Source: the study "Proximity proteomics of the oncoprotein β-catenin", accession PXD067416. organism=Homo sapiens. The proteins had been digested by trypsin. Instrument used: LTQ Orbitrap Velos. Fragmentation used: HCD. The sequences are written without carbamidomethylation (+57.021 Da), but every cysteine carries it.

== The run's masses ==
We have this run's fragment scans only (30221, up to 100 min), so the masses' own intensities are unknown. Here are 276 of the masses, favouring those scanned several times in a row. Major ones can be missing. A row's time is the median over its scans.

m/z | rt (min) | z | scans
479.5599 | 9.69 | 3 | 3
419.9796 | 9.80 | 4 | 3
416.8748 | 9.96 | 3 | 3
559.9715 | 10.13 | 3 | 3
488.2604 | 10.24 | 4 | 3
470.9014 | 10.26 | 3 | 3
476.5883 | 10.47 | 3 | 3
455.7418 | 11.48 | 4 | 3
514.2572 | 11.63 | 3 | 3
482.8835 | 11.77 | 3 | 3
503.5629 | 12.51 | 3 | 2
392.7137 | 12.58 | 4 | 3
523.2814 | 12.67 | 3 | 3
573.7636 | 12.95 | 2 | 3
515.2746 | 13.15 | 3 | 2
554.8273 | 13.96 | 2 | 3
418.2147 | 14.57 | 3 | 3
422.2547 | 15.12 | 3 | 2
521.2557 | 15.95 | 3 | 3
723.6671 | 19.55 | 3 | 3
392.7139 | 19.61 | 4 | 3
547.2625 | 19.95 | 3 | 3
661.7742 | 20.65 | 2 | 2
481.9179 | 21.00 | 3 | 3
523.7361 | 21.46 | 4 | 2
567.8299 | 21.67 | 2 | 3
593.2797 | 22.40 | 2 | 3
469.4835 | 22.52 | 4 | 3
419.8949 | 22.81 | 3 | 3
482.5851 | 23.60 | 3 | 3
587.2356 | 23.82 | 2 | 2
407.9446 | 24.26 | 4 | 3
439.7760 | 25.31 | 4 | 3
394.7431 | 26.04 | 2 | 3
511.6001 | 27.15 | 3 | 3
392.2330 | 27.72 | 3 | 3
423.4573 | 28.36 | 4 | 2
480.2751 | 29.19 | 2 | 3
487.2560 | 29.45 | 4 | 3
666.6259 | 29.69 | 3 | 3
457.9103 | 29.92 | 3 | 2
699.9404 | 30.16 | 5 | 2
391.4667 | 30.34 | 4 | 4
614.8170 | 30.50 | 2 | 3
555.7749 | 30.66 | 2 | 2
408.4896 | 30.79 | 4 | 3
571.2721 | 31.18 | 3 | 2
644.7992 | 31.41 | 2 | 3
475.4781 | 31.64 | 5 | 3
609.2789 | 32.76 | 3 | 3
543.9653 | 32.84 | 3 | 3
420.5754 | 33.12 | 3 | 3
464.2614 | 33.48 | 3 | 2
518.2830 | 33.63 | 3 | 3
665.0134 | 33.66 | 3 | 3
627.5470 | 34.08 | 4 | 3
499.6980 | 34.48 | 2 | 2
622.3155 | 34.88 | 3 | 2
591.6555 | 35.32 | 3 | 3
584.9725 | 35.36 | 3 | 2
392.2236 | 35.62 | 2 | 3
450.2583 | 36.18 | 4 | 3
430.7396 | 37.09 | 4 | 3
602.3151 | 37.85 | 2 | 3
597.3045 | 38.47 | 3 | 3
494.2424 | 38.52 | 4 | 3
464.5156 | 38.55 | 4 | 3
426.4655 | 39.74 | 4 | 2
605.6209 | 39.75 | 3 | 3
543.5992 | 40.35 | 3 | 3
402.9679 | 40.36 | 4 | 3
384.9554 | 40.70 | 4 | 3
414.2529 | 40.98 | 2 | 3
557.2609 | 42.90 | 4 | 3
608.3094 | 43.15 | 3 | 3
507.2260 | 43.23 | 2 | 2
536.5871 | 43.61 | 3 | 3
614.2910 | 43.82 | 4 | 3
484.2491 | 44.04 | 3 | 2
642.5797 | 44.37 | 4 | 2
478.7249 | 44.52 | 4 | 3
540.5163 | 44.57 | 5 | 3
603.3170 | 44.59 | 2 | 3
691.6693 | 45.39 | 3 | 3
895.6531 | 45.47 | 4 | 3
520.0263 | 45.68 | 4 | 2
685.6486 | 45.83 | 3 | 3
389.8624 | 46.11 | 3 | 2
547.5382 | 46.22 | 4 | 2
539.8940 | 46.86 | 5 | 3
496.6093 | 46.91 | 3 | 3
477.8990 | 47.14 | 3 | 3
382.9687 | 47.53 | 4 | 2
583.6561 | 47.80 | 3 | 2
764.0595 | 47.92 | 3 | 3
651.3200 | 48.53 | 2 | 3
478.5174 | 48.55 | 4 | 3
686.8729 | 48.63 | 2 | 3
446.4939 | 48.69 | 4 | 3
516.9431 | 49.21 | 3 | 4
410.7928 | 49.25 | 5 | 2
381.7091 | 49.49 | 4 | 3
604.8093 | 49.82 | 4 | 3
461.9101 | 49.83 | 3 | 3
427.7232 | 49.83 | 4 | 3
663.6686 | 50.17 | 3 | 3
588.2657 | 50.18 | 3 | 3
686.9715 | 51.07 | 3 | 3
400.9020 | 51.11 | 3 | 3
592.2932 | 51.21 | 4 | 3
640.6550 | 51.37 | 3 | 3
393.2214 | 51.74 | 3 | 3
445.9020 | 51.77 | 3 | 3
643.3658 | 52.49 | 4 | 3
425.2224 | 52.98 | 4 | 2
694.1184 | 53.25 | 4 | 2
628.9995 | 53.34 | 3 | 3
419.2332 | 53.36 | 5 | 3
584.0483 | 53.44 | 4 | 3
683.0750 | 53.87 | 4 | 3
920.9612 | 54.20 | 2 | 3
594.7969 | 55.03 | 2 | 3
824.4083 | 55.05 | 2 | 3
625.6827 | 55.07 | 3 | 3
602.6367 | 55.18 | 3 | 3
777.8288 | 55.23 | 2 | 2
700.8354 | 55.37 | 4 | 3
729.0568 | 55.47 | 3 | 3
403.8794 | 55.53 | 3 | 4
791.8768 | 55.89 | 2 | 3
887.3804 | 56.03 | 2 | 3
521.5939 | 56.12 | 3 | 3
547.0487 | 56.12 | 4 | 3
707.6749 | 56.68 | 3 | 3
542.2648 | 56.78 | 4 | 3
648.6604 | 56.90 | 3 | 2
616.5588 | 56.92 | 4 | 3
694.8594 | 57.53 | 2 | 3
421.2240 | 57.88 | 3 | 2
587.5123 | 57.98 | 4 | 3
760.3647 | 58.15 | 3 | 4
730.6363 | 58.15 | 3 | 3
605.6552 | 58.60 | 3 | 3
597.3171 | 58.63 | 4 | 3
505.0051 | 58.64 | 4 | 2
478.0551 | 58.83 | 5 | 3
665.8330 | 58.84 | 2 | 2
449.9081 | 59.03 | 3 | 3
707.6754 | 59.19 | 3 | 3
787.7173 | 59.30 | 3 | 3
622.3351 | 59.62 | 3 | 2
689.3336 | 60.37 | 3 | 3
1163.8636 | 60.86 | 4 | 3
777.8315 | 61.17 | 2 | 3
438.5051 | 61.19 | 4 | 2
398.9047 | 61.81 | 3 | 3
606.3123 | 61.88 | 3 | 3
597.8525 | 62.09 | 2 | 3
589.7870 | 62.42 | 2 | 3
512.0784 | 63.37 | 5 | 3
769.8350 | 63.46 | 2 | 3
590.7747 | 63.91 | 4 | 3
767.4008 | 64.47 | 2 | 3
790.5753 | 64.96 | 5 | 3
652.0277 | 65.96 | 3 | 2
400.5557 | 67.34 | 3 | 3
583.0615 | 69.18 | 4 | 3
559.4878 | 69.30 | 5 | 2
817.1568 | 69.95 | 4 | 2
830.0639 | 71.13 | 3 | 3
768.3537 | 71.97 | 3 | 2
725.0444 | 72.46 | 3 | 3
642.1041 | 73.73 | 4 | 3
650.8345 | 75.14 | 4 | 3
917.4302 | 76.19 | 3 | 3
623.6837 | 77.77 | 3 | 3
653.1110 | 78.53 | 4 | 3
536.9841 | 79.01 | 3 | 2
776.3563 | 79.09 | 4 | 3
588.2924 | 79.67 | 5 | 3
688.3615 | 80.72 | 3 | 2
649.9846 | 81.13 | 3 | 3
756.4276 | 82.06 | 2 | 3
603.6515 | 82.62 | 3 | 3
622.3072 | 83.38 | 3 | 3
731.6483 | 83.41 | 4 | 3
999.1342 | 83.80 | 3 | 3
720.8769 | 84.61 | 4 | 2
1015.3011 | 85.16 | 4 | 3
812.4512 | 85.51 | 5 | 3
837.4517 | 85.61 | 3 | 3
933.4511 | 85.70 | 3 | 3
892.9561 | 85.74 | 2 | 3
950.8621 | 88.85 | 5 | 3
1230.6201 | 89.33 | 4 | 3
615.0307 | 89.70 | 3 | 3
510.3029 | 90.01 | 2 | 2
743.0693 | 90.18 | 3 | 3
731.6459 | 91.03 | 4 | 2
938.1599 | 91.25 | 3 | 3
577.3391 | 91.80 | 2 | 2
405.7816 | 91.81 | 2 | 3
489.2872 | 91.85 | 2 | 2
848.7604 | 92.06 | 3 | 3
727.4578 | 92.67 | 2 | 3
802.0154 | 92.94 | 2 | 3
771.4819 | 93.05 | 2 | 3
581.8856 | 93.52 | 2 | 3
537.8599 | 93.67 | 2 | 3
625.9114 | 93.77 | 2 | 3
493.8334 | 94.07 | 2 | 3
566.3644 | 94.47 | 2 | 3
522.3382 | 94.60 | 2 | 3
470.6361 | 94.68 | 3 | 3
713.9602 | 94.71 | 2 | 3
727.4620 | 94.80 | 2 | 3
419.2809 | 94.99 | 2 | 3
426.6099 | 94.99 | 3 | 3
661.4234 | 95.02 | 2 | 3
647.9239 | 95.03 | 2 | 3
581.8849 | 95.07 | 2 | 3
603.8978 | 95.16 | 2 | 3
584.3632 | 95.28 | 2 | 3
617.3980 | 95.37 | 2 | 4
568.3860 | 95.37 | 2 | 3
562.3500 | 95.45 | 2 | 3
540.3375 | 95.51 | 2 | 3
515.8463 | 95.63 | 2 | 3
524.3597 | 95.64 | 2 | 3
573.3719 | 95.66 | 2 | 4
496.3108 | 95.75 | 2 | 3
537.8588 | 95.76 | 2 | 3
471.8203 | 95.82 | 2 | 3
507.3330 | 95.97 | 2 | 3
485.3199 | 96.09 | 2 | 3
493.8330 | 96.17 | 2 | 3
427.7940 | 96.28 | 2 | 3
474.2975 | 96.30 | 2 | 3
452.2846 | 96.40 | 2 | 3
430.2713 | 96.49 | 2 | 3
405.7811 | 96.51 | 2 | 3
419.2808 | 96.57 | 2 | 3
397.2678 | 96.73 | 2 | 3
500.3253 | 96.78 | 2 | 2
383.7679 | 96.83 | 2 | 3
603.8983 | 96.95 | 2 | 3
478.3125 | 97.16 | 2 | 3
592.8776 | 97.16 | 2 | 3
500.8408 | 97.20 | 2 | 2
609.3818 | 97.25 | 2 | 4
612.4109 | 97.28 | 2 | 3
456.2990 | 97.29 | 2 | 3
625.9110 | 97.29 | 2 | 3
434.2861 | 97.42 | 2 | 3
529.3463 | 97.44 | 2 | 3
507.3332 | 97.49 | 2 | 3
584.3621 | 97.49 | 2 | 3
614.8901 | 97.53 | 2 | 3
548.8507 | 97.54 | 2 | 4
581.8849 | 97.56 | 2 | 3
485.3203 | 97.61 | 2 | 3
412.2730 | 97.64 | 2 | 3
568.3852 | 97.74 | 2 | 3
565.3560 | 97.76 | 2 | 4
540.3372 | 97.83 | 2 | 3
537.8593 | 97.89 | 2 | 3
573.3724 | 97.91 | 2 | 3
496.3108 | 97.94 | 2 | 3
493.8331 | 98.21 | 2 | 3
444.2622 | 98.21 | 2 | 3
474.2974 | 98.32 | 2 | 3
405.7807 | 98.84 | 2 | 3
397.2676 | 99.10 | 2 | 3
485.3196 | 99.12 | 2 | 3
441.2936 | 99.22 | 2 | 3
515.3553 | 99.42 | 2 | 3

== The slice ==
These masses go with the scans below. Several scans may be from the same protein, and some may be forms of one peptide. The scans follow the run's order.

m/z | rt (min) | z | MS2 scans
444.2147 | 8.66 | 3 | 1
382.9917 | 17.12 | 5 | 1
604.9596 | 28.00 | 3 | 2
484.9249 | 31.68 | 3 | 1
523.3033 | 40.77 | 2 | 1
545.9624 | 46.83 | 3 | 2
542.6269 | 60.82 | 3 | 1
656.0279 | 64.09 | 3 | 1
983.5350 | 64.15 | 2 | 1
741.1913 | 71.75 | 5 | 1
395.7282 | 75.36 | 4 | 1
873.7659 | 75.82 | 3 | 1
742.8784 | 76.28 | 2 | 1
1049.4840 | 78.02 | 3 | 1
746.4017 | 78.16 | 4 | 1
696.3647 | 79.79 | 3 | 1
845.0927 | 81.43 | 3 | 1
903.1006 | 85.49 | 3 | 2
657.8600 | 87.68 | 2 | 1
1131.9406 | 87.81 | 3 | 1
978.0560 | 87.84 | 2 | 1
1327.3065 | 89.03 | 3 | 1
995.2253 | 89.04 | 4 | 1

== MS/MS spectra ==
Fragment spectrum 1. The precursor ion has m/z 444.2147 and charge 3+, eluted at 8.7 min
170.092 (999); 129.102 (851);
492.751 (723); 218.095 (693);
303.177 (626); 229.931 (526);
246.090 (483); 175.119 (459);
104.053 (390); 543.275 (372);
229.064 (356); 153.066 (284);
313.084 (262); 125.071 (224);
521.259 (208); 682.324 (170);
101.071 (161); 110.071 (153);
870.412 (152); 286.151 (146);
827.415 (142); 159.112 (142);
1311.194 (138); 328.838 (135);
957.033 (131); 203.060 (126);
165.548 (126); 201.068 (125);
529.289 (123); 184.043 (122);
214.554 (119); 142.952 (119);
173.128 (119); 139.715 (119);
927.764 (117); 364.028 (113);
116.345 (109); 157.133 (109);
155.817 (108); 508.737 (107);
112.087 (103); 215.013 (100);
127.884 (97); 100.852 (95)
Call: NMTPGQNREQR, 90%
Protein: Nuclear pore complex protein Nup153 (NUP153, P49790)
Fragment matches:
  492.751 y(8)^2
  218.095 a(2)
  303.177 y(2)
  246.090 b(2)
  175.119 y(1)
  104.053 immonium M
  543.275 y(9)^2
  229.064 b(2)-17
  682.324 internal PGQNRE
  101.071 immonium Q
  870.412 y(7)-17
  286.151 y(2)-17
  328.838 y(8)^3
  112.087 immonium R-17

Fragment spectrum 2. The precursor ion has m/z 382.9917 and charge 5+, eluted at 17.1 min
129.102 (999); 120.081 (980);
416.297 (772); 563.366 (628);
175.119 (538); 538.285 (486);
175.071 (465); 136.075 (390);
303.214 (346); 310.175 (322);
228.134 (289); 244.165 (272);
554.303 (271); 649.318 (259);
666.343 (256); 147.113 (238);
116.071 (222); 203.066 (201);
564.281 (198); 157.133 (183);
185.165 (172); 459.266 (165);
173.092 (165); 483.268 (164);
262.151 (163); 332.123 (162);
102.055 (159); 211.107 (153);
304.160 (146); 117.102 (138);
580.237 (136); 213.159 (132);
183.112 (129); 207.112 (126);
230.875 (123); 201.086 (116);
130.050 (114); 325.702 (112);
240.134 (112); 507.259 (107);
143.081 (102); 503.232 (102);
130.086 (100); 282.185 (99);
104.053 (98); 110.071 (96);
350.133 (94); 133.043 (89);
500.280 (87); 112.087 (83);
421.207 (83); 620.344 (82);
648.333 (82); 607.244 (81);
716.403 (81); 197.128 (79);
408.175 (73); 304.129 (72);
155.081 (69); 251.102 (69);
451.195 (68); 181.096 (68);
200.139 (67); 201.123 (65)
Call: unassigned

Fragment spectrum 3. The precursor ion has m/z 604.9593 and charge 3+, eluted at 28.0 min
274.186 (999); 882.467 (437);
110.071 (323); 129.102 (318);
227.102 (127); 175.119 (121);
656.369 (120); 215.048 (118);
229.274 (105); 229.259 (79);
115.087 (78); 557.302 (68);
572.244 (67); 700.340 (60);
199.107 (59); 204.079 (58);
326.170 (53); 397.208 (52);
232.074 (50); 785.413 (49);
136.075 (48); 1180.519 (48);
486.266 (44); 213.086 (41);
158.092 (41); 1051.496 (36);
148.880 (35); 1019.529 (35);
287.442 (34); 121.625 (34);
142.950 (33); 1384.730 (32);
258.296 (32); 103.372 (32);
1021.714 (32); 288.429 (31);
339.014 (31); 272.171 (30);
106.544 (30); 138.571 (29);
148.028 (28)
Call: ACKEAAYHPEVAPDVR, 99%
Protein: Talin-1 (TLN1, Q9Y490)
Fragment matches:
  274.186 y(2)
  882.467 y(8)
  110.071 immonium H
  227.102 internal PE
  175.119 y(1)
  656.369 y(6)
  557.302 y(5)
  199.107 internal PE-28
  204.079 a(2)
  326.170 internal PEV
  397.208 internal PEVA
  232.074 b(2)
  785.413 y(7)
  136.075 immonium Y
  486.266 y(4)
  213.086 internal PD
  158.092 y(1)-17
  1019.529 y(9)

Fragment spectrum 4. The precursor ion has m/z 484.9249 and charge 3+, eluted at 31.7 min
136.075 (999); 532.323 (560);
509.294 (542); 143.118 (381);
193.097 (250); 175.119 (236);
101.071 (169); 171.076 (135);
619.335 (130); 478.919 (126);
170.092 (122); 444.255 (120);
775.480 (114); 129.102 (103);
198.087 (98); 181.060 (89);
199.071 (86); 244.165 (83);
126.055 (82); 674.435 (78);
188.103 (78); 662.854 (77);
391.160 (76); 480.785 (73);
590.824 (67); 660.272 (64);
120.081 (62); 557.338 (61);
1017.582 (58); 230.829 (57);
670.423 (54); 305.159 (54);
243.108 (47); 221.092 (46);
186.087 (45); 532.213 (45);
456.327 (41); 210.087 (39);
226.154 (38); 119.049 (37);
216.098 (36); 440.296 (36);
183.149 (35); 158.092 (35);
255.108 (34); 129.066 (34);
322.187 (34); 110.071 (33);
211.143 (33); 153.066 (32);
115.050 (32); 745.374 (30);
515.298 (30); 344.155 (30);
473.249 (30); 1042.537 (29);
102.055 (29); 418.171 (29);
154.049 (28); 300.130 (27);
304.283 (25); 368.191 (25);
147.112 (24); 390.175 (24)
Call: GAGGGGAGQGAGALARPK, 90%
Protein: Chromobox protein homolog 6 (CBX6, O95503)
Fragment matches:
  101.071 a(2)
  478.919 prec-18^3
  129.102 y(1)-18
  244.165 y(2)
  662.854 y(16)^2
  243.108 b(4)
  186.087 b(3)
  226.154 y(2)-18
  158.092 a(3)
  129.066 b(2)
  300.130 b(5)
  147.112 y(1)

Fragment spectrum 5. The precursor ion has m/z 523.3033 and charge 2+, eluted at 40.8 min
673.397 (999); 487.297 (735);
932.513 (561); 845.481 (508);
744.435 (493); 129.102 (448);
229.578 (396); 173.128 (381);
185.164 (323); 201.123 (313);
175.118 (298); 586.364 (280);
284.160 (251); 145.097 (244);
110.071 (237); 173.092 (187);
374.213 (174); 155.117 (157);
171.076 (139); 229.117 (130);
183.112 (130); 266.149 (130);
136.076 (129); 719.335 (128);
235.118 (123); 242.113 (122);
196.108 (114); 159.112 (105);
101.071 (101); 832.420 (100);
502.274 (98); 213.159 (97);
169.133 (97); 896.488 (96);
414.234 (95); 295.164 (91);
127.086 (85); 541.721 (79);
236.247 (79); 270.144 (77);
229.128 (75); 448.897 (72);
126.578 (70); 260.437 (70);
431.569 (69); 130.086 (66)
Call: LSTASVIQAR, 99%
Protein: Hypermethylated in cancer 2 protein (HIC2, Q96JB3)
Fragment matches:
  673.397 y(6)
  487.297 y(4)
  932.513 y(9)
  845.481 y(8)
  744.435 y(7)
  173.128 a(2)
  185.164 internal VI-28
  201.123 b(2)
  175.118 y(1)
  586.364 y(5)
  284.160 b(3)-18
  145.097 internal TA-28
  173.092 internal TA
  374.213 y(3)
  183.112 b(2)-18
  101.071 immonium Q
  213.159 internal VI
  414.234 y(8)-18^2
  229.128 y(2)-17

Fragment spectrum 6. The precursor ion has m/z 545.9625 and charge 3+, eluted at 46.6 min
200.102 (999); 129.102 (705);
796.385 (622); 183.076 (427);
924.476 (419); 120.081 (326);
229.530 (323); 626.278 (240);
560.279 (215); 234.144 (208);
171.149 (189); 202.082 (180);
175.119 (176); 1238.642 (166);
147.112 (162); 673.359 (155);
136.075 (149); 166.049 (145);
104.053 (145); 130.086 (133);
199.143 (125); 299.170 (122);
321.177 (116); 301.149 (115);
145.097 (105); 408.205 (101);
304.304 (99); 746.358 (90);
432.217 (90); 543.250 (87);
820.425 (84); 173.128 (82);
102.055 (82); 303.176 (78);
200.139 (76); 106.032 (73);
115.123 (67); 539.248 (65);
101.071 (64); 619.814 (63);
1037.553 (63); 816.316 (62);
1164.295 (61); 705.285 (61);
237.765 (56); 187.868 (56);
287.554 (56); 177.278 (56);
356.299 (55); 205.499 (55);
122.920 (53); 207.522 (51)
Call: AQVVSNLKGISMSSSK, 99%
Protein: Talin-1 (TLN1, Q9Y490)
Fragment matches:
  200.102 b(2)
  129.102 y(1)-18
  796.385 y(8)
  183.076 b(2)-17
  924.476 y(9)
  626.278 y(6)
  234.144 y(2)
  171.149 internal VV-28
  202.082 internal SN
  1238.642 y(12)
  147.112 y(1)
  104.053 immonium M
  130.086 y(1)-17
  199.143 internal VV
  299.170 b(3)
  321.177 y(3)
  301.149 internal VSN
  408.205 y(4)
  539.248 y(5)
  101.071 immonium Q
  1037.553 y(10)
Likely also present: TAEKCDLFIQEGAR [z=3] - y(1) 175.119, y(3) 303.176, y(4) 432.217, y(5) 560.279, y(6) 673.359, b(6) 705.285, y(7) 820.425

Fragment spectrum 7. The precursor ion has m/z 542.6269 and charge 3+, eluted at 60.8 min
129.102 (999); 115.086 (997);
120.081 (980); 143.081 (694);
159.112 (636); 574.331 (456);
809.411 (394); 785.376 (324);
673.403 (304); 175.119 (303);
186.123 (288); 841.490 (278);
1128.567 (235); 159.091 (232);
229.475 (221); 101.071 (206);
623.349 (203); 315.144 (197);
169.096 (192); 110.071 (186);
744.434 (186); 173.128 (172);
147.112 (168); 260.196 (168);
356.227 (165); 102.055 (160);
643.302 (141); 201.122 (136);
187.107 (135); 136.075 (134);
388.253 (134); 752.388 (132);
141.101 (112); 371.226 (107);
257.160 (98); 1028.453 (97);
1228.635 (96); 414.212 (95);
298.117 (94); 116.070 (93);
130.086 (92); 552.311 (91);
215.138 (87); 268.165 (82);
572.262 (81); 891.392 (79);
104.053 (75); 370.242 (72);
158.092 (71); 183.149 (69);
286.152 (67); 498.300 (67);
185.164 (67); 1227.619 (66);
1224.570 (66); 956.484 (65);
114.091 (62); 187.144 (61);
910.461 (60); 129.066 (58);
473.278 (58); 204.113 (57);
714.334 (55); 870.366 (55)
Call: AAAGKVGDDPAVWQLK, 99%
Protein: Talin-1 (TLN1, Q9Y490)
Fragment matches:
  129.102 y(1)-18
  115.086 a(2)
  143.081 b(2)
  574.331 y(4)
  785.376 b(9)
  673.403 y(5)
  186.123 a(3)
  841.490 y(7)
  1128.567 y(10)
  159.091 immonium W
  101.071 immonium Q
  744.434 y(6)
  147.112 y(1)
  260.196 y(2)
  356.227 internal AGKV
  388.253 y(3)
  371.226 y(3)-17
  257.160 internal AGK
  414.212 internal VWQ
  130.086 y(1)-17
  268.165 internal PAV
  370.242 y(3)-18
  498.300 b(6)
  1227.619 y(11)

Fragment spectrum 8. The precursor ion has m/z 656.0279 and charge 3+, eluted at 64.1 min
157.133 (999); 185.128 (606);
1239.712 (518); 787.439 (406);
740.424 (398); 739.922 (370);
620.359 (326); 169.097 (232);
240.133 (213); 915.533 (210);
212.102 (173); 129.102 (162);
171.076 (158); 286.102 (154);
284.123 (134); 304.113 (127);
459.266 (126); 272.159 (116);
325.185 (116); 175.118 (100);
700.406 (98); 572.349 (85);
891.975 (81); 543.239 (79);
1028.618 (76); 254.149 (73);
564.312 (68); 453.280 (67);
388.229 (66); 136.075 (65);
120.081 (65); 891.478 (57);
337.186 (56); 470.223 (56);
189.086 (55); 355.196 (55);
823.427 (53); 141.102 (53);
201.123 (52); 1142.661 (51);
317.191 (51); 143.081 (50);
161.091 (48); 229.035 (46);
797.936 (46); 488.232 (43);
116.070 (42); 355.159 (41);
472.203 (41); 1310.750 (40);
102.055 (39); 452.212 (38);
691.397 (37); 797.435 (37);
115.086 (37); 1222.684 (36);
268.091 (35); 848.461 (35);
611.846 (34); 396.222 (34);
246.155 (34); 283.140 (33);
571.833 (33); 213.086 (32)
Call: ALSTDPAAPNLKSQLAAAAR, 99%
Protein: Talin-1 (TLN1, Q9Y490)
Fragment matches:
  157.133 a(2)
  185.128 b(2)
  1239.712 y(12)
  787.439 y(8)
  740.424 y(15)^2+i
  739.922 y(15)^2
  620.359 y(12)^2
  169.097 internal PA
  240.133 internal PAA
  915.533 y(9)
  212.102 internal PN
  171.076 internal ST-18
  286.102 internal STD-18
  284.123 internal DPA
  304.113 internal STD
  459.266 y(5)
  272.159 b(3)
  325.185 internal PNL
  175.118 y(1)
  700.406 y(7)
  572.349 y(6)
  891.975 y(18)^2+i
  1028.618 y(10)
  254.149 b(3)-18
  564.312 internal PAAPNL
  453.280 internal PNLK
  388.229 y(4)
  891.478 y(18)^2
  337.186 internal PAAP
  470.223 b(5)-18
  189.086 internal ST
  355.196 b(4)-18
  141.102 internal PA-28
  201.123 internal LS
  1142.661 y(11)
  317.191 y(3)
  143.081 internal AA
  161.091 internal ST-28
  797.936 y(16)^2+i
  488.232 b(5)
  355.159 internal DPAA
  1310.750 y(13)
  691.397 y(14)^2
  797.435 y(16)^2
  115.086 internal AA-28
  1222.684 y(12)-17
  611.846 y(12)-17^2
  396.222 internal APNL
  246.155 y(2)
  283.140 internal APN
  571.833 y(11)^2
  213.086 internal DP

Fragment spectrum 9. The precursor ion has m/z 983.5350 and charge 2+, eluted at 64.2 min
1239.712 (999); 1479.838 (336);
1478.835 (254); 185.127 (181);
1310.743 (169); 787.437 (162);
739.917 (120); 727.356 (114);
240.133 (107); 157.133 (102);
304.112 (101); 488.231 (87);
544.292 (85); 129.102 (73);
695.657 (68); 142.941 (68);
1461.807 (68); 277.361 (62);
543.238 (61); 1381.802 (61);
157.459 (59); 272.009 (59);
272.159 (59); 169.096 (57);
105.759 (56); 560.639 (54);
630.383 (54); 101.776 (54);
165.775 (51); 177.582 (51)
The same neutral mass as scan 8, in a different charge state and at about the same time. Shared peaks include scan 8's b(2), b(3), b(5), y(8), y(12), y(13) and y(15)^2.
Call: ALSTDPAAPNLKSQLAAAAR, 90%
Protein: Talin-1 (TLN1, Q9Y490)
Fragment matches:
  1239.712 y(12)
  1479.838 y(15)+i
  1478.835 y(15)
  185.127 b(2)
  1310.743 y(13)
  787.437 y(8)
  739.917 y(15)^2
  727.356 b(8)
  240.133 internal PAA
  157.133 a(2)
  304.112 internal STD
  488.231 b(5)
  1461.807 y(15)-17
  272.159 b(3)
  169.096 internal PA

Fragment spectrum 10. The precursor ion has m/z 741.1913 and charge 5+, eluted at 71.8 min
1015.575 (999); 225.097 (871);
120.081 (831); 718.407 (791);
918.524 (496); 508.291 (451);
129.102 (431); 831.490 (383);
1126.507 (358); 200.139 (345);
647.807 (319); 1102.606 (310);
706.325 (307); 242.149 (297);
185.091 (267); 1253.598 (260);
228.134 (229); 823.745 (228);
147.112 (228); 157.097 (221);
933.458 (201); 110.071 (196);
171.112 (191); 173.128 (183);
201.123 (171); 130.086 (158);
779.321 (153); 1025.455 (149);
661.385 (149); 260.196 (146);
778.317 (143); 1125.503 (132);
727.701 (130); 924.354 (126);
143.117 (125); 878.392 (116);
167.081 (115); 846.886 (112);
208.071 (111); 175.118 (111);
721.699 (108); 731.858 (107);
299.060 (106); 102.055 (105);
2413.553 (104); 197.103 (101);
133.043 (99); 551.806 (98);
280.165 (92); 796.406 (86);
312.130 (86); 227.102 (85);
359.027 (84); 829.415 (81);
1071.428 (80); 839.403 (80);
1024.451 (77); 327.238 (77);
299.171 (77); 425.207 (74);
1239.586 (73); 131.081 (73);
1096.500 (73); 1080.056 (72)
Call: SHSLSQHTATSSKKPAFNLSAFGTLSPSLGNSSILK selected as M+1, 80%
Protein: Nuclear pore complex protein Nup153 (NUP153, P49790), if the peptide is right
Fragment matches:
  1015.575 y(10)
  225.097 b(2)
  120.081 immonium F
  718.407 y(7)
  918.524 y(9)
  508.291 y(10)^2
  129.102 y(1)-18
  831.490 y(8)
  200.139 internal NL-28
  1102.606 y(11)
  185.091 internal SP
  228.134 internal NL
  147.112 y(1)
  157.097 internal SP-28
  110.071 immonium H
  171.112 internal LG
  173.128 internal SL-28
  201.123 internal SL
  130.086 y(1)-17
  661.385 y(6)
  260.196 y(2)
  727.701 b(21)^3
  143.117 internal LG-28
  167.081 internal SP-18
  197.103 a(2)
  551.806 y(11)^2
  312.130 b(3)
  829.415 b(24)^3

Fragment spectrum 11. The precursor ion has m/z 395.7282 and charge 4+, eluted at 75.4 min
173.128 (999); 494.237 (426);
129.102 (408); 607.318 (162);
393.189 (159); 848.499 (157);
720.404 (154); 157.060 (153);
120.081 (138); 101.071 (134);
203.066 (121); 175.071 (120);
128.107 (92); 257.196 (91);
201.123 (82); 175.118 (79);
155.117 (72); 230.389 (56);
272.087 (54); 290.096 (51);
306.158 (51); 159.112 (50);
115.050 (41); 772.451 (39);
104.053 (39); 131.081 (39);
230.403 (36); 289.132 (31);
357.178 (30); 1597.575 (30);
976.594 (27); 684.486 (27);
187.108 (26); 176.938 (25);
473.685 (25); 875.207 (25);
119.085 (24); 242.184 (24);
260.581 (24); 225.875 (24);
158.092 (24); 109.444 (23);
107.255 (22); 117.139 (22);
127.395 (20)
Call: TVSDSIKKLITSMR selected as M+1, 99%
Protein: Talin-1 (TLN1, Q9Y490)
Fragment matches:
  173.128 a(2)
  494.237 y(4)
  607.318 y(5)
  393.189 y(3)
  848.499 y(7)
  720.404 y(6)
  203.066 internal SD
  175.071 internal SD-28
  257.196 internal KK
  201.123 b(2)
  175.118 y(1)
  272.087 internal SDS-18
  290.096 internal SDS
  306.158 y(2)
  159.112 internal VS-28
  104.053 immonium M
  289.132 y(2)-17
  976.594 y(8)
  187.108 internal VS
  242.184 internal IK
  158.092 y(1)-17

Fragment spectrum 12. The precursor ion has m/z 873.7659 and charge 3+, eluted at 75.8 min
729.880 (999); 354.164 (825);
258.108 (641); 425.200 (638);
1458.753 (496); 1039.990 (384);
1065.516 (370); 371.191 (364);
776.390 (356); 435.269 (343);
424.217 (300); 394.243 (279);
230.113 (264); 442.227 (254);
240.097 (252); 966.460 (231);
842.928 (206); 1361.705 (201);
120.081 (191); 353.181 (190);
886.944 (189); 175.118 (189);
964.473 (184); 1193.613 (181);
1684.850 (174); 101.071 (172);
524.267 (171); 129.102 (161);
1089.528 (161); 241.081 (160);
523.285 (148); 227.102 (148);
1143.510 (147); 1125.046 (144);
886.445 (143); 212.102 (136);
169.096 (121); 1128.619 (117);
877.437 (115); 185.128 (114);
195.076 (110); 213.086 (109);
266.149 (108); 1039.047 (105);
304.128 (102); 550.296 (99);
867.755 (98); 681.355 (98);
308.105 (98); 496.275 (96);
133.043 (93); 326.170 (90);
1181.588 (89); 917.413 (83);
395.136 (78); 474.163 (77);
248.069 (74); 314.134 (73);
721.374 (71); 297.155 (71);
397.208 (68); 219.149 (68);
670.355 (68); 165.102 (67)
Call: QELAVFCSPEPPAKTSTPEDFIR, 99%
Protein: Talin-1 (TLN1, Q9Y490)
Fragment matches:
  729.880 y(13)^2
  354.164 b(3)-17
  258.108 b(2)
  425.200 b(4)-17
  1458.753 y(13)
  1039.990 y(18)^2
  1065.516 y(9)
  371.191 b(3)
  776.390 y(6)
  435.269 y(3)
  424.217 b(4)-18
  394.243 internal PPAK
  230.113 a(2)
  442.227 b(4)
  240.097 b(2)-18
  966.460 y(17)^2
  842.928 y(15)^2
  1361.705 y(12)
  120.081 immonium F
  353.181 b(3)-18
  886.944 y(16)^2+i
  175.118 y(1)
  964.473 y(8)
  1193.613 y(10)
  1684.850 y(15)
  101.071 a(1)
  524.267 b(5)-17
  1089.528 y(19)^2
  241.081 b(2)-17
  523.285 b(5)-18
  227.102 internal PE
  1143.510 b(10)-18
  1125.046 y(20)^2
  886.445 y(16)^2
  169.096 internal PA
  877.437 y(7)
  185.128 internal LA
  266.149 internal PPA
  550.296 y(4)
  867.755 prec-18^3
  681.355 y(12)^2
  308.105 internal FC
  133.043 immonium C(cam)
  1181.588 y(21)^2
  917.413 b(8)-18
  395.136 internal FCS
  474.163 internal CSPE
  248.069 internal CS
  314.134 internal SPE
  721.374 y(13)-17^2
  670.355 b(6)-18

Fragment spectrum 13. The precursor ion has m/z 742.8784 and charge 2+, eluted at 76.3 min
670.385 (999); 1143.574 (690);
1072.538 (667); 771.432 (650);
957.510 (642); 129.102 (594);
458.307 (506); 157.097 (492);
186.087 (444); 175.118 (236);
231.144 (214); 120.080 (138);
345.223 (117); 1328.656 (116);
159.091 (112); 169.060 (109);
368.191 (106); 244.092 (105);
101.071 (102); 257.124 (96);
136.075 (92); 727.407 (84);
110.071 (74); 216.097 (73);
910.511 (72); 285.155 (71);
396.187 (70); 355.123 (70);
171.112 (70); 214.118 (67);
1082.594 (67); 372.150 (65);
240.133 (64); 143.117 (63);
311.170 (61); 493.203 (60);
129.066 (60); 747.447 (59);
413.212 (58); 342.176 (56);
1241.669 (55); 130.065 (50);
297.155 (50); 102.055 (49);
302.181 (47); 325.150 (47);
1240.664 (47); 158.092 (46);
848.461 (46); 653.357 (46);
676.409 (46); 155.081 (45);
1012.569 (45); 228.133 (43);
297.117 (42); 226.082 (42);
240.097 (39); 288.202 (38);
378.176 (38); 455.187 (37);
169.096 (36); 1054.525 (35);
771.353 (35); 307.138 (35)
Call: GVGQADWTPDLGLR, 99%
Protein: 182 kDa tankyrase-1-binding protein (TNKS1BP1, Q9C0C2)
Fragment matches:
  670.385 y(6)
  1143.574 y(10)
  1072.538 y(9)
  771.432 y(7)
  957.510 y(8)
  129.102 a(2)
  458.307 y(4)
  157.097 b(2)
  186.087 internal GQ
  175.118 y(1)
  345.223 y(3)
  1328.656 y(12)
  159.091 immonium W
  101.071 immonium Q
  257.124 internal GQA
  285.155 internal VGQ
  396.187 b(5)-17
  171.112 internal LG
  214.118 b(3)
  372.150 internal GQAD
  143.117 internal LG-28
  413.212 b(5)
  342.176 b(4)
  325.150 b(4)-17
  158.092 y(1)-17
  653.357 y(6)-17
  288.202 y(2)
  1054.525 y(9)-18

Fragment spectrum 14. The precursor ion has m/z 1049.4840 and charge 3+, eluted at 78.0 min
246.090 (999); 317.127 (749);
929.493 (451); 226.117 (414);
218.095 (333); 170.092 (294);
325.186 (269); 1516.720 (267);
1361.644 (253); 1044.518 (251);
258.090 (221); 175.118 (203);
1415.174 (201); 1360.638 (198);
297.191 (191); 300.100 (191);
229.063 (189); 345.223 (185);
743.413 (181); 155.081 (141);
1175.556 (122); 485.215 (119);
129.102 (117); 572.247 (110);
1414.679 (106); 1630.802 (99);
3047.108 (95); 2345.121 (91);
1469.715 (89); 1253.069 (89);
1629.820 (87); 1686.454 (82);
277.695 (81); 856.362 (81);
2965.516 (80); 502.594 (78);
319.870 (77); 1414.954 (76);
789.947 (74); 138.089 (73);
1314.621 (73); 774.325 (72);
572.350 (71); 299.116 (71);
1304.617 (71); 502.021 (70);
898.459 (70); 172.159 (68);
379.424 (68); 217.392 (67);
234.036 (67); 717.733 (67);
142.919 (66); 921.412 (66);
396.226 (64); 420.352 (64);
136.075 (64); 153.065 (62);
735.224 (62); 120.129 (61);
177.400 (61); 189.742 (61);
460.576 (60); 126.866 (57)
Call: NMAPGAVCSPGESKELGVGQMDWGNNLGLR selected as M+2, 60%; alternatively NMAPGAVCSPGESKELGVGQ[Deamidated]MDWGNNLGLR selected as M+1, 25%
Protein: 182 kDa tankyrase-1-binding protein (TNKS1BP1, Q9C0C2)
Fragment matches for the first candidate:
  246.090 b(2)
  317.127 b(3)
  929.493 y(8)
  226.117 internal APG
  218.095 a(2)
  325.186 internal PGAV
  1516.720 y(14)
  1361.644 y(12)+i
  1044.518 y(9)
  175.118 y(1)
  1415.174 y(27)^2+i
  1360.638 y(12)
  300.100 b(3)-17
  229.063 b(2)-17
  345.223 y(3)
  743.413 y(7)
  155.081 internal PG
  1175.556 y(10)
  485.215 internal PGAVC
  572.247 internal PGAVCS
  1414.679 y(27)^2
  1629.820 y(15)
  572.350 y(5)
  299.116 b(3)-18

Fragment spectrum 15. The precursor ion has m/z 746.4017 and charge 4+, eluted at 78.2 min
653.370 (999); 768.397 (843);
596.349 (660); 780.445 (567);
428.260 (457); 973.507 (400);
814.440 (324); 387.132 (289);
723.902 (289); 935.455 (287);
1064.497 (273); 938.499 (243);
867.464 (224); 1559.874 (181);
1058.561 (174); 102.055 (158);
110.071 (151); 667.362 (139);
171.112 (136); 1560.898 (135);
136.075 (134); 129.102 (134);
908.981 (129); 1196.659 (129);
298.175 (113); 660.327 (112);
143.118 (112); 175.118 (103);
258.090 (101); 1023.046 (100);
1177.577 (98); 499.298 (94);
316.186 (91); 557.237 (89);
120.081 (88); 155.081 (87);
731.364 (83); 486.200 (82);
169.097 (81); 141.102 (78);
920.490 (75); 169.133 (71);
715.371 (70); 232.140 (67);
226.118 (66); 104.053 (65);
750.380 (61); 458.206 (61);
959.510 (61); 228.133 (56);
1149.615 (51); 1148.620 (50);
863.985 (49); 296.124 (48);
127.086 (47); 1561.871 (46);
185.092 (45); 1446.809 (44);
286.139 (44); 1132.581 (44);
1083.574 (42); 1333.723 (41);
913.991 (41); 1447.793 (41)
Call: SATLRDAVPATLHLLPCEVAVDGPAPVGR, 99%
Protein: Ribonuclease H2 subunit C (RNASEH2C, Q8TDP1)
Fragment matches:
  653.370 y(7)
  768.397 y(8)
  596.349 y(6)
  780.445 b(15)^2
  428.260 y(4)
  973.507 b(18)^2
  814.440 b(8)
  387.132 internal PCE
  723.902 b(14)^2
  938.499 y(10)
  867.464 y(9)
  1559.874 b(15)
  1058.561 b(20)^2
  102.055 immonium E
  110.071 immonium H
  667.362 b(13)^2
  171.112 internal AV
  908.981 b(17)^2
  1196.659 b(12)
  143.118 internal AV-28
  175.118 y(1)
  258.090 internal PC
  1023.046 b(19)^2
  499.298 y(5)
  557.237 internal PCEVA
  155.081 internal GP
  486.200 internal PCEV
  169.097 internal PA
  141.102 internal PA-28
  920.490 y(10)-18
  715.371 b(7)
  232.140 y(2)
  226.118 internal GPA
  750.380 y(8)-18
  127.086 internal GP-28
  1446.809 b(14)
  286.139 internal DAV
  1083.574 b(11)
  1333.723 b(13)

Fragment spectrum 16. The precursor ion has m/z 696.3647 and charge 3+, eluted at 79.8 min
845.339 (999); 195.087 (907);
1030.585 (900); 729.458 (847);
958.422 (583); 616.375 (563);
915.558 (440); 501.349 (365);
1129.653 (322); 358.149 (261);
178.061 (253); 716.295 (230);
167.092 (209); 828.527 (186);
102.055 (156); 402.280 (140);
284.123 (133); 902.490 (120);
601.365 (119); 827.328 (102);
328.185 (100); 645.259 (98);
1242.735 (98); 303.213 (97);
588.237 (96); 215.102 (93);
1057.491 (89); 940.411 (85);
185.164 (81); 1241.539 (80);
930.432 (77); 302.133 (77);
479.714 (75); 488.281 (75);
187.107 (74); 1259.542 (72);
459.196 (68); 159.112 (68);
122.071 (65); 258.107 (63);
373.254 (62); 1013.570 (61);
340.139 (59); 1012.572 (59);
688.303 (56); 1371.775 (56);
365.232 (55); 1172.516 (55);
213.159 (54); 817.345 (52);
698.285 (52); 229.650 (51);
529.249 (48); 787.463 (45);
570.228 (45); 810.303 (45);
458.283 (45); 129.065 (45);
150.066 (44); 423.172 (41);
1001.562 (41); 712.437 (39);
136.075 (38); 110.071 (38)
Call: GHYTEGAELVDSVLDVVRK, 99%
Protein: Tubulin beta chain (TUBB, P07437) (or a close relative)
Fragment matches:
  845.339 b(8)
  195.087 b(2)
  1030.585 y(9)
  729.458 y(6)
  958.422 b(9)
  616.375 y(5)
  915.558 y(8)
  501.349 y(4)
  1129.653 y(10)
  358.149 b(3)
  716.295 b(7)
  167.092 a(2)
  828.527 y(7)
  102.055 immonium E
  402.280 y(3)
  284.123 internal VDS-18
  827.328 b(8)-18
  328.185 internal LVD
  645.259 b(6)
  1242.735 y(11)
  303.213 y(2)
  588.237 b(5)
  215.102 internal VD
  1057.491 b(10)
  940.411 b(9)-18
  185.164 internal LV-28
  1241.539 b(12)-18
  930.432 a(9)
  302.133 internal VDS
  479.714 b(9)^2
  187.107 internal SV
  1259.542 b(12)
  459.196 b(4)
  159.112 internal SV-28
  258.107 internal EGA
  1013.570 y(9)-18+i
  340.139 b(3)-18
  1012.572 y(9)-18
  688.303 a(7)
  1371.775 y(12)
  365.232 y(6)^2
  1172.516 b(11)
  213.159 internal LV
  817.345 a(8)
  698.285 b(7)-18
  529.249 b(10)^2
  570.228 b(5)-18
  458.283 y(8)^2
  129.065 internal GA
  423.172 b(8)^2
  712.437 y(6)-17
  136.075 immonium Y
  110.071 immonium H

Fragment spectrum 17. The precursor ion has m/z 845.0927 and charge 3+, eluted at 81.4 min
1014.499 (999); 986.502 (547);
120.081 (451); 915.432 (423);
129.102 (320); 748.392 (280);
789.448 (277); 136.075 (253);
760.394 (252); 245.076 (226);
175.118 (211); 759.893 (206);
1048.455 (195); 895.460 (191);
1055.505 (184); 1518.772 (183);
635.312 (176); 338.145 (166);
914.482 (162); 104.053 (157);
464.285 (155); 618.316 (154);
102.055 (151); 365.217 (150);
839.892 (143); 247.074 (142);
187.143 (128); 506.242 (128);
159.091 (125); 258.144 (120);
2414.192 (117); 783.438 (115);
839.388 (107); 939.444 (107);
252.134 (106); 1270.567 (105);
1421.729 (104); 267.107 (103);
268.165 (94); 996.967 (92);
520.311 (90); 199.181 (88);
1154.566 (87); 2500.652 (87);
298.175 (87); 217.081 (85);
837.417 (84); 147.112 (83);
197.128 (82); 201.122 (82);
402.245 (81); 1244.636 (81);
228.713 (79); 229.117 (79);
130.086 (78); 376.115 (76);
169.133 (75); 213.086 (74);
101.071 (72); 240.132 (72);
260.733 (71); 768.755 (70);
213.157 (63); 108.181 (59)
Call: CLRGEEVAVPPGLVGYVMVTEEK selected as M+1, 90%
Protein: Ribonuclease H2 subunit C (RNASEH2C, Q8TDP1)
Fragment matches:
  1014.499 b(9)
  986.502 a(9)
  915.432 b(8)
  129.102 y(1)-18
  136.075 immonium Y
  760.394 y(14)^2+i
  759.893 y(14)^2
  1055.505 y(9)
  1518.772 y(14)
  104.053 immonium M
  464.285 internal PPGLV
  102.055 immonium E
  365.217 internal AVPP
  506.242 y(4)
  258.144 y(2)-18
  252.134 internal PPG
  1421.729 y(13)
  268.165 internal AVP
  1154.566 y(10)
  147.112 y(1)
  130.086 y(1)-17

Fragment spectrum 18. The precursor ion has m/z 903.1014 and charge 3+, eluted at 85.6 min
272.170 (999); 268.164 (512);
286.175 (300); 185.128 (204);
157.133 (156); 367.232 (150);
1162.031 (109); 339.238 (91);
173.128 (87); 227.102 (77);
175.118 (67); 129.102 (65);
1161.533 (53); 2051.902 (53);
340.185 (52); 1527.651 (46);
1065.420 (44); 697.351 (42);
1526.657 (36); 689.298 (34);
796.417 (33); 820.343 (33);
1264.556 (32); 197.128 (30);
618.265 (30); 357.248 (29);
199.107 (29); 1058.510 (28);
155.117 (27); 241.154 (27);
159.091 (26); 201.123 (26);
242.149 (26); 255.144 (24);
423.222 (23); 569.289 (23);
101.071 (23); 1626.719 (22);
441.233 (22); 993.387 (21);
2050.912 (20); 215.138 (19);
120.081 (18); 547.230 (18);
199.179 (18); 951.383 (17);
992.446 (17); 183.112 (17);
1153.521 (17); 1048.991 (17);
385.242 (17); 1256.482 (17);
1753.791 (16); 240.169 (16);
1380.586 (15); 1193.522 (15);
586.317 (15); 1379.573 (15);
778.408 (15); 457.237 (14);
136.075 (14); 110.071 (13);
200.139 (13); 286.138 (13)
Call: ALTVPELTQ[Deamidated]QVFDAKNMMAACDPR, 45%; alternatively ALTVPELTQQVFDAKNMMAACDPR selected as M+1, 35%; alternatively ALTVPELTQQ[Deamidated]VFDAKNMMAACDPR, 15%
Protein: Tubulin beta chain (TUBB, P07437)
Fragment matches for the first candidate:
  272.170 y(2)
  268.164 b(3)-18
  286.175 b(3)
  185.128 b(2)
  157.133 a(2)
  367.232 b(4)-18
  1162.031 y(20)^2
  173.128 internal TV-28
  227.102 internal PE
  175.118 y(1)
  340.185 internal PEL
  1527.651 y(13)+i
  1065.420 y(9)
  1526.657 y(13)
  689.298 y(6)
  820.343 y(7)
  1264.556 y(11)
  197.128 internal VP
  618.265 y(5)
  357.248 a(4)
  199.107 internal PE-28
  201.123 internal TV
  255.144 y(2)-17
  101.071 immonium Q
  441.233 internal PELT
  215.138 internal LT
  120.081 immonium F
  547.230 y(4)
  951.383 y(8)
  992.446 y(17)^2
  183.112 internal TV-18
  1153.521 y(20)-17^2
  1048.991 y(18)^2
  385.242 b(4)
  1753.791 y(15)
  1380.586 y(12)+i
  1193.522 y(10)
  1379.573 y(12)
  200.139 internal AK

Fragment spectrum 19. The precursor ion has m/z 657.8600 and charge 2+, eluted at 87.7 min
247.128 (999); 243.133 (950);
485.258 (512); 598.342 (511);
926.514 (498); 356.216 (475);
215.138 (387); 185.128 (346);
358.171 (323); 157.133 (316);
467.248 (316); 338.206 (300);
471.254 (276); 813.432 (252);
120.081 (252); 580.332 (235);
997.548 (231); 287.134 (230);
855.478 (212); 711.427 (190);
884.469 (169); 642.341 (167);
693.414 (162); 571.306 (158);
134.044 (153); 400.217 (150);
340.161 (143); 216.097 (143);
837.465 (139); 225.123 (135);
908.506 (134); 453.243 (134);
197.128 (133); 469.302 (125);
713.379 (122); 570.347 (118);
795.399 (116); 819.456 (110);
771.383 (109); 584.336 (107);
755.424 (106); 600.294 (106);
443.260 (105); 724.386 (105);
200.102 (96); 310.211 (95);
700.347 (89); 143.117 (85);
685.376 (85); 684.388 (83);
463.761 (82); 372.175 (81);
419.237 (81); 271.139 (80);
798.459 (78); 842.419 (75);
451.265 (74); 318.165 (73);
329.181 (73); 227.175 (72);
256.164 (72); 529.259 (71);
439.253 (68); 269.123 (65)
Call: ELIEIISGAAALD, 99%
Protein: ATP synthase F(1) complex subunit gamma, mitochondrial (ATP5F1C, P36542)
Fragment matches:
  247.128 y(2)
  243.133 b(2)
  485.258 b(4)
  598.342 b(5)
  926.514 b(9)
  356.216 b(3)
  215.138 a(2)
  185.128 internal AL
  157.133 internal AL-28
  467.248 b(4)-18
  338.206 b(3)-18
  580.332 b(5)-18
  997.548 b(10)
  287.134 internal SGAA
  855.478 b(8)
  711.427 b(6)
  693.414 b(6)-18
  134.044 y(1)
  216.097 internal SGA
  837.465 b(8)-18
  225.123 b(2)-18
  908.506 b(9)-18
  469.302 internal LIEI
  570.347 a(5)
  200.102 internal GAA
  271.139 internal GAAA
  798.459 b(7)
  318.165 y(3)
  329.181 internal ISGA
  227.175 internal LI
  256.164 internal AAL

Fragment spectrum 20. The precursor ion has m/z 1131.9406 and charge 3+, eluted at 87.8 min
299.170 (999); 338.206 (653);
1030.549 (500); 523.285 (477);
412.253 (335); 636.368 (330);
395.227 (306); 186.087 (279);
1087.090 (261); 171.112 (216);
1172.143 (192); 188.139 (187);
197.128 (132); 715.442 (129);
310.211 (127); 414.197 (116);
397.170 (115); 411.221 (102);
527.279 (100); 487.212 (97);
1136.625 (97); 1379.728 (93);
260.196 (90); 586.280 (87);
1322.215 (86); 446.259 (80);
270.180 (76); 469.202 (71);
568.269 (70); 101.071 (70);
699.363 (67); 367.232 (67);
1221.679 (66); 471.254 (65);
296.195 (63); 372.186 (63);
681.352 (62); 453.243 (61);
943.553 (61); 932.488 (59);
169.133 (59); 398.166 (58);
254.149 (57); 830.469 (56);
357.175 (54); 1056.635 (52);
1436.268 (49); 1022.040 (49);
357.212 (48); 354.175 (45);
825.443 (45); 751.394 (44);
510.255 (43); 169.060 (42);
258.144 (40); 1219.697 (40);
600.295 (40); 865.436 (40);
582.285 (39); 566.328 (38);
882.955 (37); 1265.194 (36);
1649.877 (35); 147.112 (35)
Call: GVAEGPGAELSLCYQKALLSHRPREVTVSLR, 30%; alternatively QLLLQLNQQRTKGFLCDVIIM[Oxidation]VENSIFR selected as M+1, 5%
Fragment matches for the first candidate:
  414.197 b(5)
  568.269 b(7)
  101.071 immonium Q
  357.175 b(4)
  1056.635 y(9)

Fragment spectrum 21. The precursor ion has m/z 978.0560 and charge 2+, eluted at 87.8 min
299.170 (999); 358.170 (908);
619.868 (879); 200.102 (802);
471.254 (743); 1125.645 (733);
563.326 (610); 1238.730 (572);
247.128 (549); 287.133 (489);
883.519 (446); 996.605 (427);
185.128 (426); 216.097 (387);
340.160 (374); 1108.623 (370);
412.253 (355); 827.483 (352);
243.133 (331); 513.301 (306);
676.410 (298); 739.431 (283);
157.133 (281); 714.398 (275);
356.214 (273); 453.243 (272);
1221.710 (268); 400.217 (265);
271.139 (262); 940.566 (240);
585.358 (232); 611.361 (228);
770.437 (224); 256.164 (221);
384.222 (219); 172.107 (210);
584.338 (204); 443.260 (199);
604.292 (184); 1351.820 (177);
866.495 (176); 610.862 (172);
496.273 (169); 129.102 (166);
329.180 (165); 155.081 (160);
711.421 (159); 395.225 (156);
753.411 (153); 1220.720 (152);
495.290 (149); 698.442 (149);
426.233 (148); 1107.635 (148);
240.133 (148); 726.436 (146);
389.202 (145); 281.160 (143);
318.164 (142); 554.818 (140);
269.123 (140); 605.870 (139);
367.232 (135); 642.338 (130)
Against scan 19, this peptide measures about 640.39 Da heavier. The peaks in common include that scan's y(2) and y(3). Moved by the same mass: scan 19's b(2) to 883.519 (b(8) here), b(3) to 996.605 (b(9) here), b(4) to 1125.645 (b(10) here), b(5) to 1238.730 (b(11) here), b(6) to 1351.820 (b(12) here).
Call: QAVITKELIEIISGAAALD, 99%
Protein: ATP synthase F(1) complex subunit gamma, mitochondrial (ATP5F1C, P36542)
Fragment matches:
  299.170 b(3)
  619.868 b(11)^2
  200.102 b(2)
  1125.645 b(10)
  563.326 b(10)^2
  1238.730 b(11)
  247.128 y(2)
  287.133 internal SGAA
  883.519 b(8)
  996.605 b(9)
  185.128 internal AL
  216.097 internal SGA
  1108.623 b(10)-17
  412.253 b(4)
  243.133 internal EL
  513.301 b(5)
  676.410 b(12)^2
  739.431 b(14)-18^2
  157.133 internal AL-28
  356.214 internal ELI
  1221.710 b(11)-17
  271.139 internal GAAA
  611.361 b(11)-17^2
  770.437 b(7)
  256.164 internal AAL
  172.107 a(2)
  604.292 y(7)
  1351.820 b(12)
  866.495 b(8)-17
  610.862 b(11)-18^2
  496.273 b(5)-17
  329.180 internal ISGA
  395.225 b(4)-17
  753.411 b(7)-17
  1220.720 b(11)-18
  495.290 b(5)-18
  1107.635 b(10)-18
  389.202 y(4)
  281.160 b(3)-18
  318.164 y(3)
  554.818 b(10)-17^2

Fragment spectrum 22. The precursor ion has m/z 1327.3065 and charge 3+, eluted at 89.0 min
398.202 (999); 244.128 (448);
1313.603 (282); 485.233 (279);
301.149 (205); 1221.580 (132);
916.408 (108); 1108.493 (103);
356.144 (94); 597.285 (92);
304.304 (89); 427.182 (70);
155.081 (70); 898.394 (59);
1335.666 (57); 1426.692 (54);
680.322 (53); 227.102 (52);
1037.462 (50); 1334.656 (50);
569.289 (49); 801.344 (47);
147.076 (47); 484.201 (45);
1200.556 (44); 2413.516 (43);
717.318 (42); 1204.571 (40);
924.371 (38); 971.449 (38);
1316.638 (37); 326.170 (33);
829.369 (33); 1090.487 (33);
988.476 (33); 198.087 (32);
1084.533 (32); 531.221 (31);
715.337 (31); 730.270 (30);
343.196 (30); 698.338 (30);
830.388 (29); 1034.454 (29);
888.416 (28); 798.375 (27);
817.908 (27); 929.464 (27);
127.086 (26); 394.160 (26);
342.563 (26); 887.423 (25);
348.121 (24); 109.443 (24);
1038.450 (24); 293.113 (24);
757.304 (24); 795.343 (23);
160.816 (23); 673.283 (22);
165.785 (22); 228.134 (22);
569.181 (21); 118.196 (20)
Call: YETLCQELALITQAVQSEMLETIPEEAGITMSPGPQ selected as M+2, 85%
Protein: AMP deaminase 2 (AMPD2, Q01433)
Fragment matches:
  398.202 y(4)
  244.128 y(2)
  1313.603 y(13)
  485.233 y(5)
  301.149 y(3)
  1221.580 b(10)
  1108.493 b(9)
  356.144 internal PEE
  597.285 internal PEEAGI
  427.182 internal PEEA
  155.081 internal PG
  1335.666 b(11)+i
  1426.692 y(14)
  227.102 y(2)-17
  1037.462 b(8)
  1334.656 b(11)
  147.076 y(1)
  484.201 internal PEEAG
  717.318 y(7)
  924.371 b(7)
  1316.638 b(11)-18
  1090.487 b(9)-18
  531.221 internal LCQE
  343.196 internal ITQ
  127.086 internal PG-28
  394.160 b(3)
  887.423 y(9)
  348.121 internal SEM
  293.113 b(2)
  228.134 internal VQ

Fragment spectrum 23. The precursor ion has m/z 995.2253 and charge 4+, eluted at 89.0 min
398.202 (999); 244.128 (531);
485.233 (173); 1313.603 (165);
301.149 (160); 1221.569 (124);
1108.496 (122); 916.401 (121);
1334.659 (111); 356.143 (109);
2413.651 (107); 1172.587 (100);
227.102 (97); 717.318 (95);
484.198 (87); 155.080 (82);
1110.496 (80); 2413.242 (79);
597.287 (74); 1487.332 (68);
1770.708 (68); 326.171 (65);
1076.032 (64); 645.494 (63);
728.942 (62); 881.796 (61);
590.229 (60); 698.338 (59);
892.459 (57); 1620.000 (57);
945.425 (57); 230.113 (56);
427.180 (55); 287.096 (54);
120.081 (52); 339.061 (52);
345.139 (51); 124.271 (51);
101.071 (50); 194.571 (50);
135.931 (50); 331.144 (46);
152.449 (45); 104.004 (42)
Call: YETLCQELALITQAVQSEMLETIPEEAGITMSPGPQ, 90%
Protein: AMP deaminase 2 (AMPD2, Q01433)
Fragment matches:
  398.202 y(4)
  244.128 y(2)
  485.233 y(5)
  1313.603 y(13)
  301.149 y(3)
  1221.569 b(10)
  1108.496 b(9)
  1334.659 b(11)
  356.143 internal PEE
  227.102 y(2)-17
  717.318 y(7)
  484.198 internal PEEAG
  155.080 internal PG
  597.287 internal PEEAGI
  230.113 internal TQ
  427.180 internal PEEA
  345.139 internal QSE
  101.071 immonium Q

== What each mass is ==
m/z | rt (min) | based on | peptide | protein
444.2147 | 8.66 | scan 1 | NMTPGQNREQR | NUP153
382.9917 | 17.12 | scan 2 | not assigned | -
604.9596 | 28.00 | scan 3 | ACKEAAYHPEVAPDVR | TLN1
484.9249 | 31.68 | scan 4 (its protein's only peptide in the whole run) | GAGGGGAGQGAGALARPK | CBX6 (rests on one peptide)
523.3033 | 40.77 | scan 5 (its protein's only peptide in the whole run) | LSTASVIQAR | HIC2 (rests on one peptide)
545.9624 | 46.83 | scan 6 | AQVVSNLKGISMSSSK | TLN1
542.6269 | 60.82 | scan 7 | AAAGKVGDDPAVWQLK | TLN1
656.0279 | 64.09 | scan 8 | ALSTDPAAPNLKSQLAAAAR | TLN1
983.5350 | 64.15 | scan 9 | ALSTDPAAPNLKSQLAAAAR | TLN1
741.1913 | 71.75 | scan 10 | SHSLSQHTATSSKKPAFNLSAFGTLSPSLGNSSILK selected as M+1 (uncertain) | NUP153, if the peptide is right
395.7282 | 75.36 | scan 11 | TVSDSIKKLITSMR selected as M+1 | TLN1
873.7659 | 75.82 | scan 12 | QELAVFCSPEPPAKTSTPEDFIR | TLN1
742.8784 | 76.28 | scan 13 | GVGQADWTPDLGLR | TNKS1BP1
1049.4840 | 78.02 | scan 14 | NMAPGAVCSPGESKELGVGQMDWGNNLGLR selected as M+2 (uncertain) | TNKS1BP1
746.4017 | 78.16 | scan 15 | SATLRDAVPATLHLLPCEVAVDGPAPVGR | RNASEH2C
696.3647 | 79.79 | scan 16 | GHYTEGAELVDSVLDVVRK | TUBB (or a close relative)
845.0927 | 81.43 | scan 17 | CLRGEEVAVPPGLVGYVMVTEEK selected as M+1 | RNASEH2C
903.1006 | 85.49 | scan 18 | ALTVPELTQ[Deamidated]QVFDAKNMMAACDPR (modification uncertain) | TUBB
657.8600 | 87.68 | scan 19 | ELIEIISGAAALD | ATP5F1C
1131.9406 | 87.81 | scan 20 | GVAEGPGAELSLCYQKALLSHRPREVTVSLR (only a guess) | -
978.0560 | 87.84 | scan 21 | QAVITKELIEIISGAAALD | ATP5F1C
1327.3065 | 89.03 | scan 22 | YETLCQELALITQAVQSEMLETIPEEAGITMSPGPQ selected as M+2 | AMPD2
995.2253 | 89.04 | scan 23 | YETLCQELALITQAVQSEMLETIPEEAGITMSPGPQ | AMPD2

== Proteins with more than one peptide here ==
- Scans 3, 6, 7, 8, 9, 11 and 12: 6 peptides of Talin-1 (TLN1, Q9Y490). These scans cover residues 1299-1314, 1321-1340, 1639-1652, 2100-2115, 2155-2177 and 2218-2233 of its 2541 residues.
- Scans 13 and 14: 2 peptides of 182 kDa tankyrase-1-binding protein (TNKS1BP1, Q9C0C2). These scans cover residues 1275-1318 of its 1729 residues.
- Scans 15 and 17: 2 peptides of Ribonuclease H2 subunit C (RNASEH2C, Q8TDP1). These scans cover residues 18-46 and 67-89 of its 164 residues.
- Scans 16 and 18: 2 peptides of Tubulin beta chain (TUBB, P07437). These scans cover residues 104-122 and 283-306 of its 444 residues. 1 of the peptides could also come from a close relative.
- Scans 19 and 21: 2 peptides of ATP synthase F(1) complex subunit gamma, mitochondrial (ATP5F1C, P36542). These scans cover residues 280-298 of its 298 residues.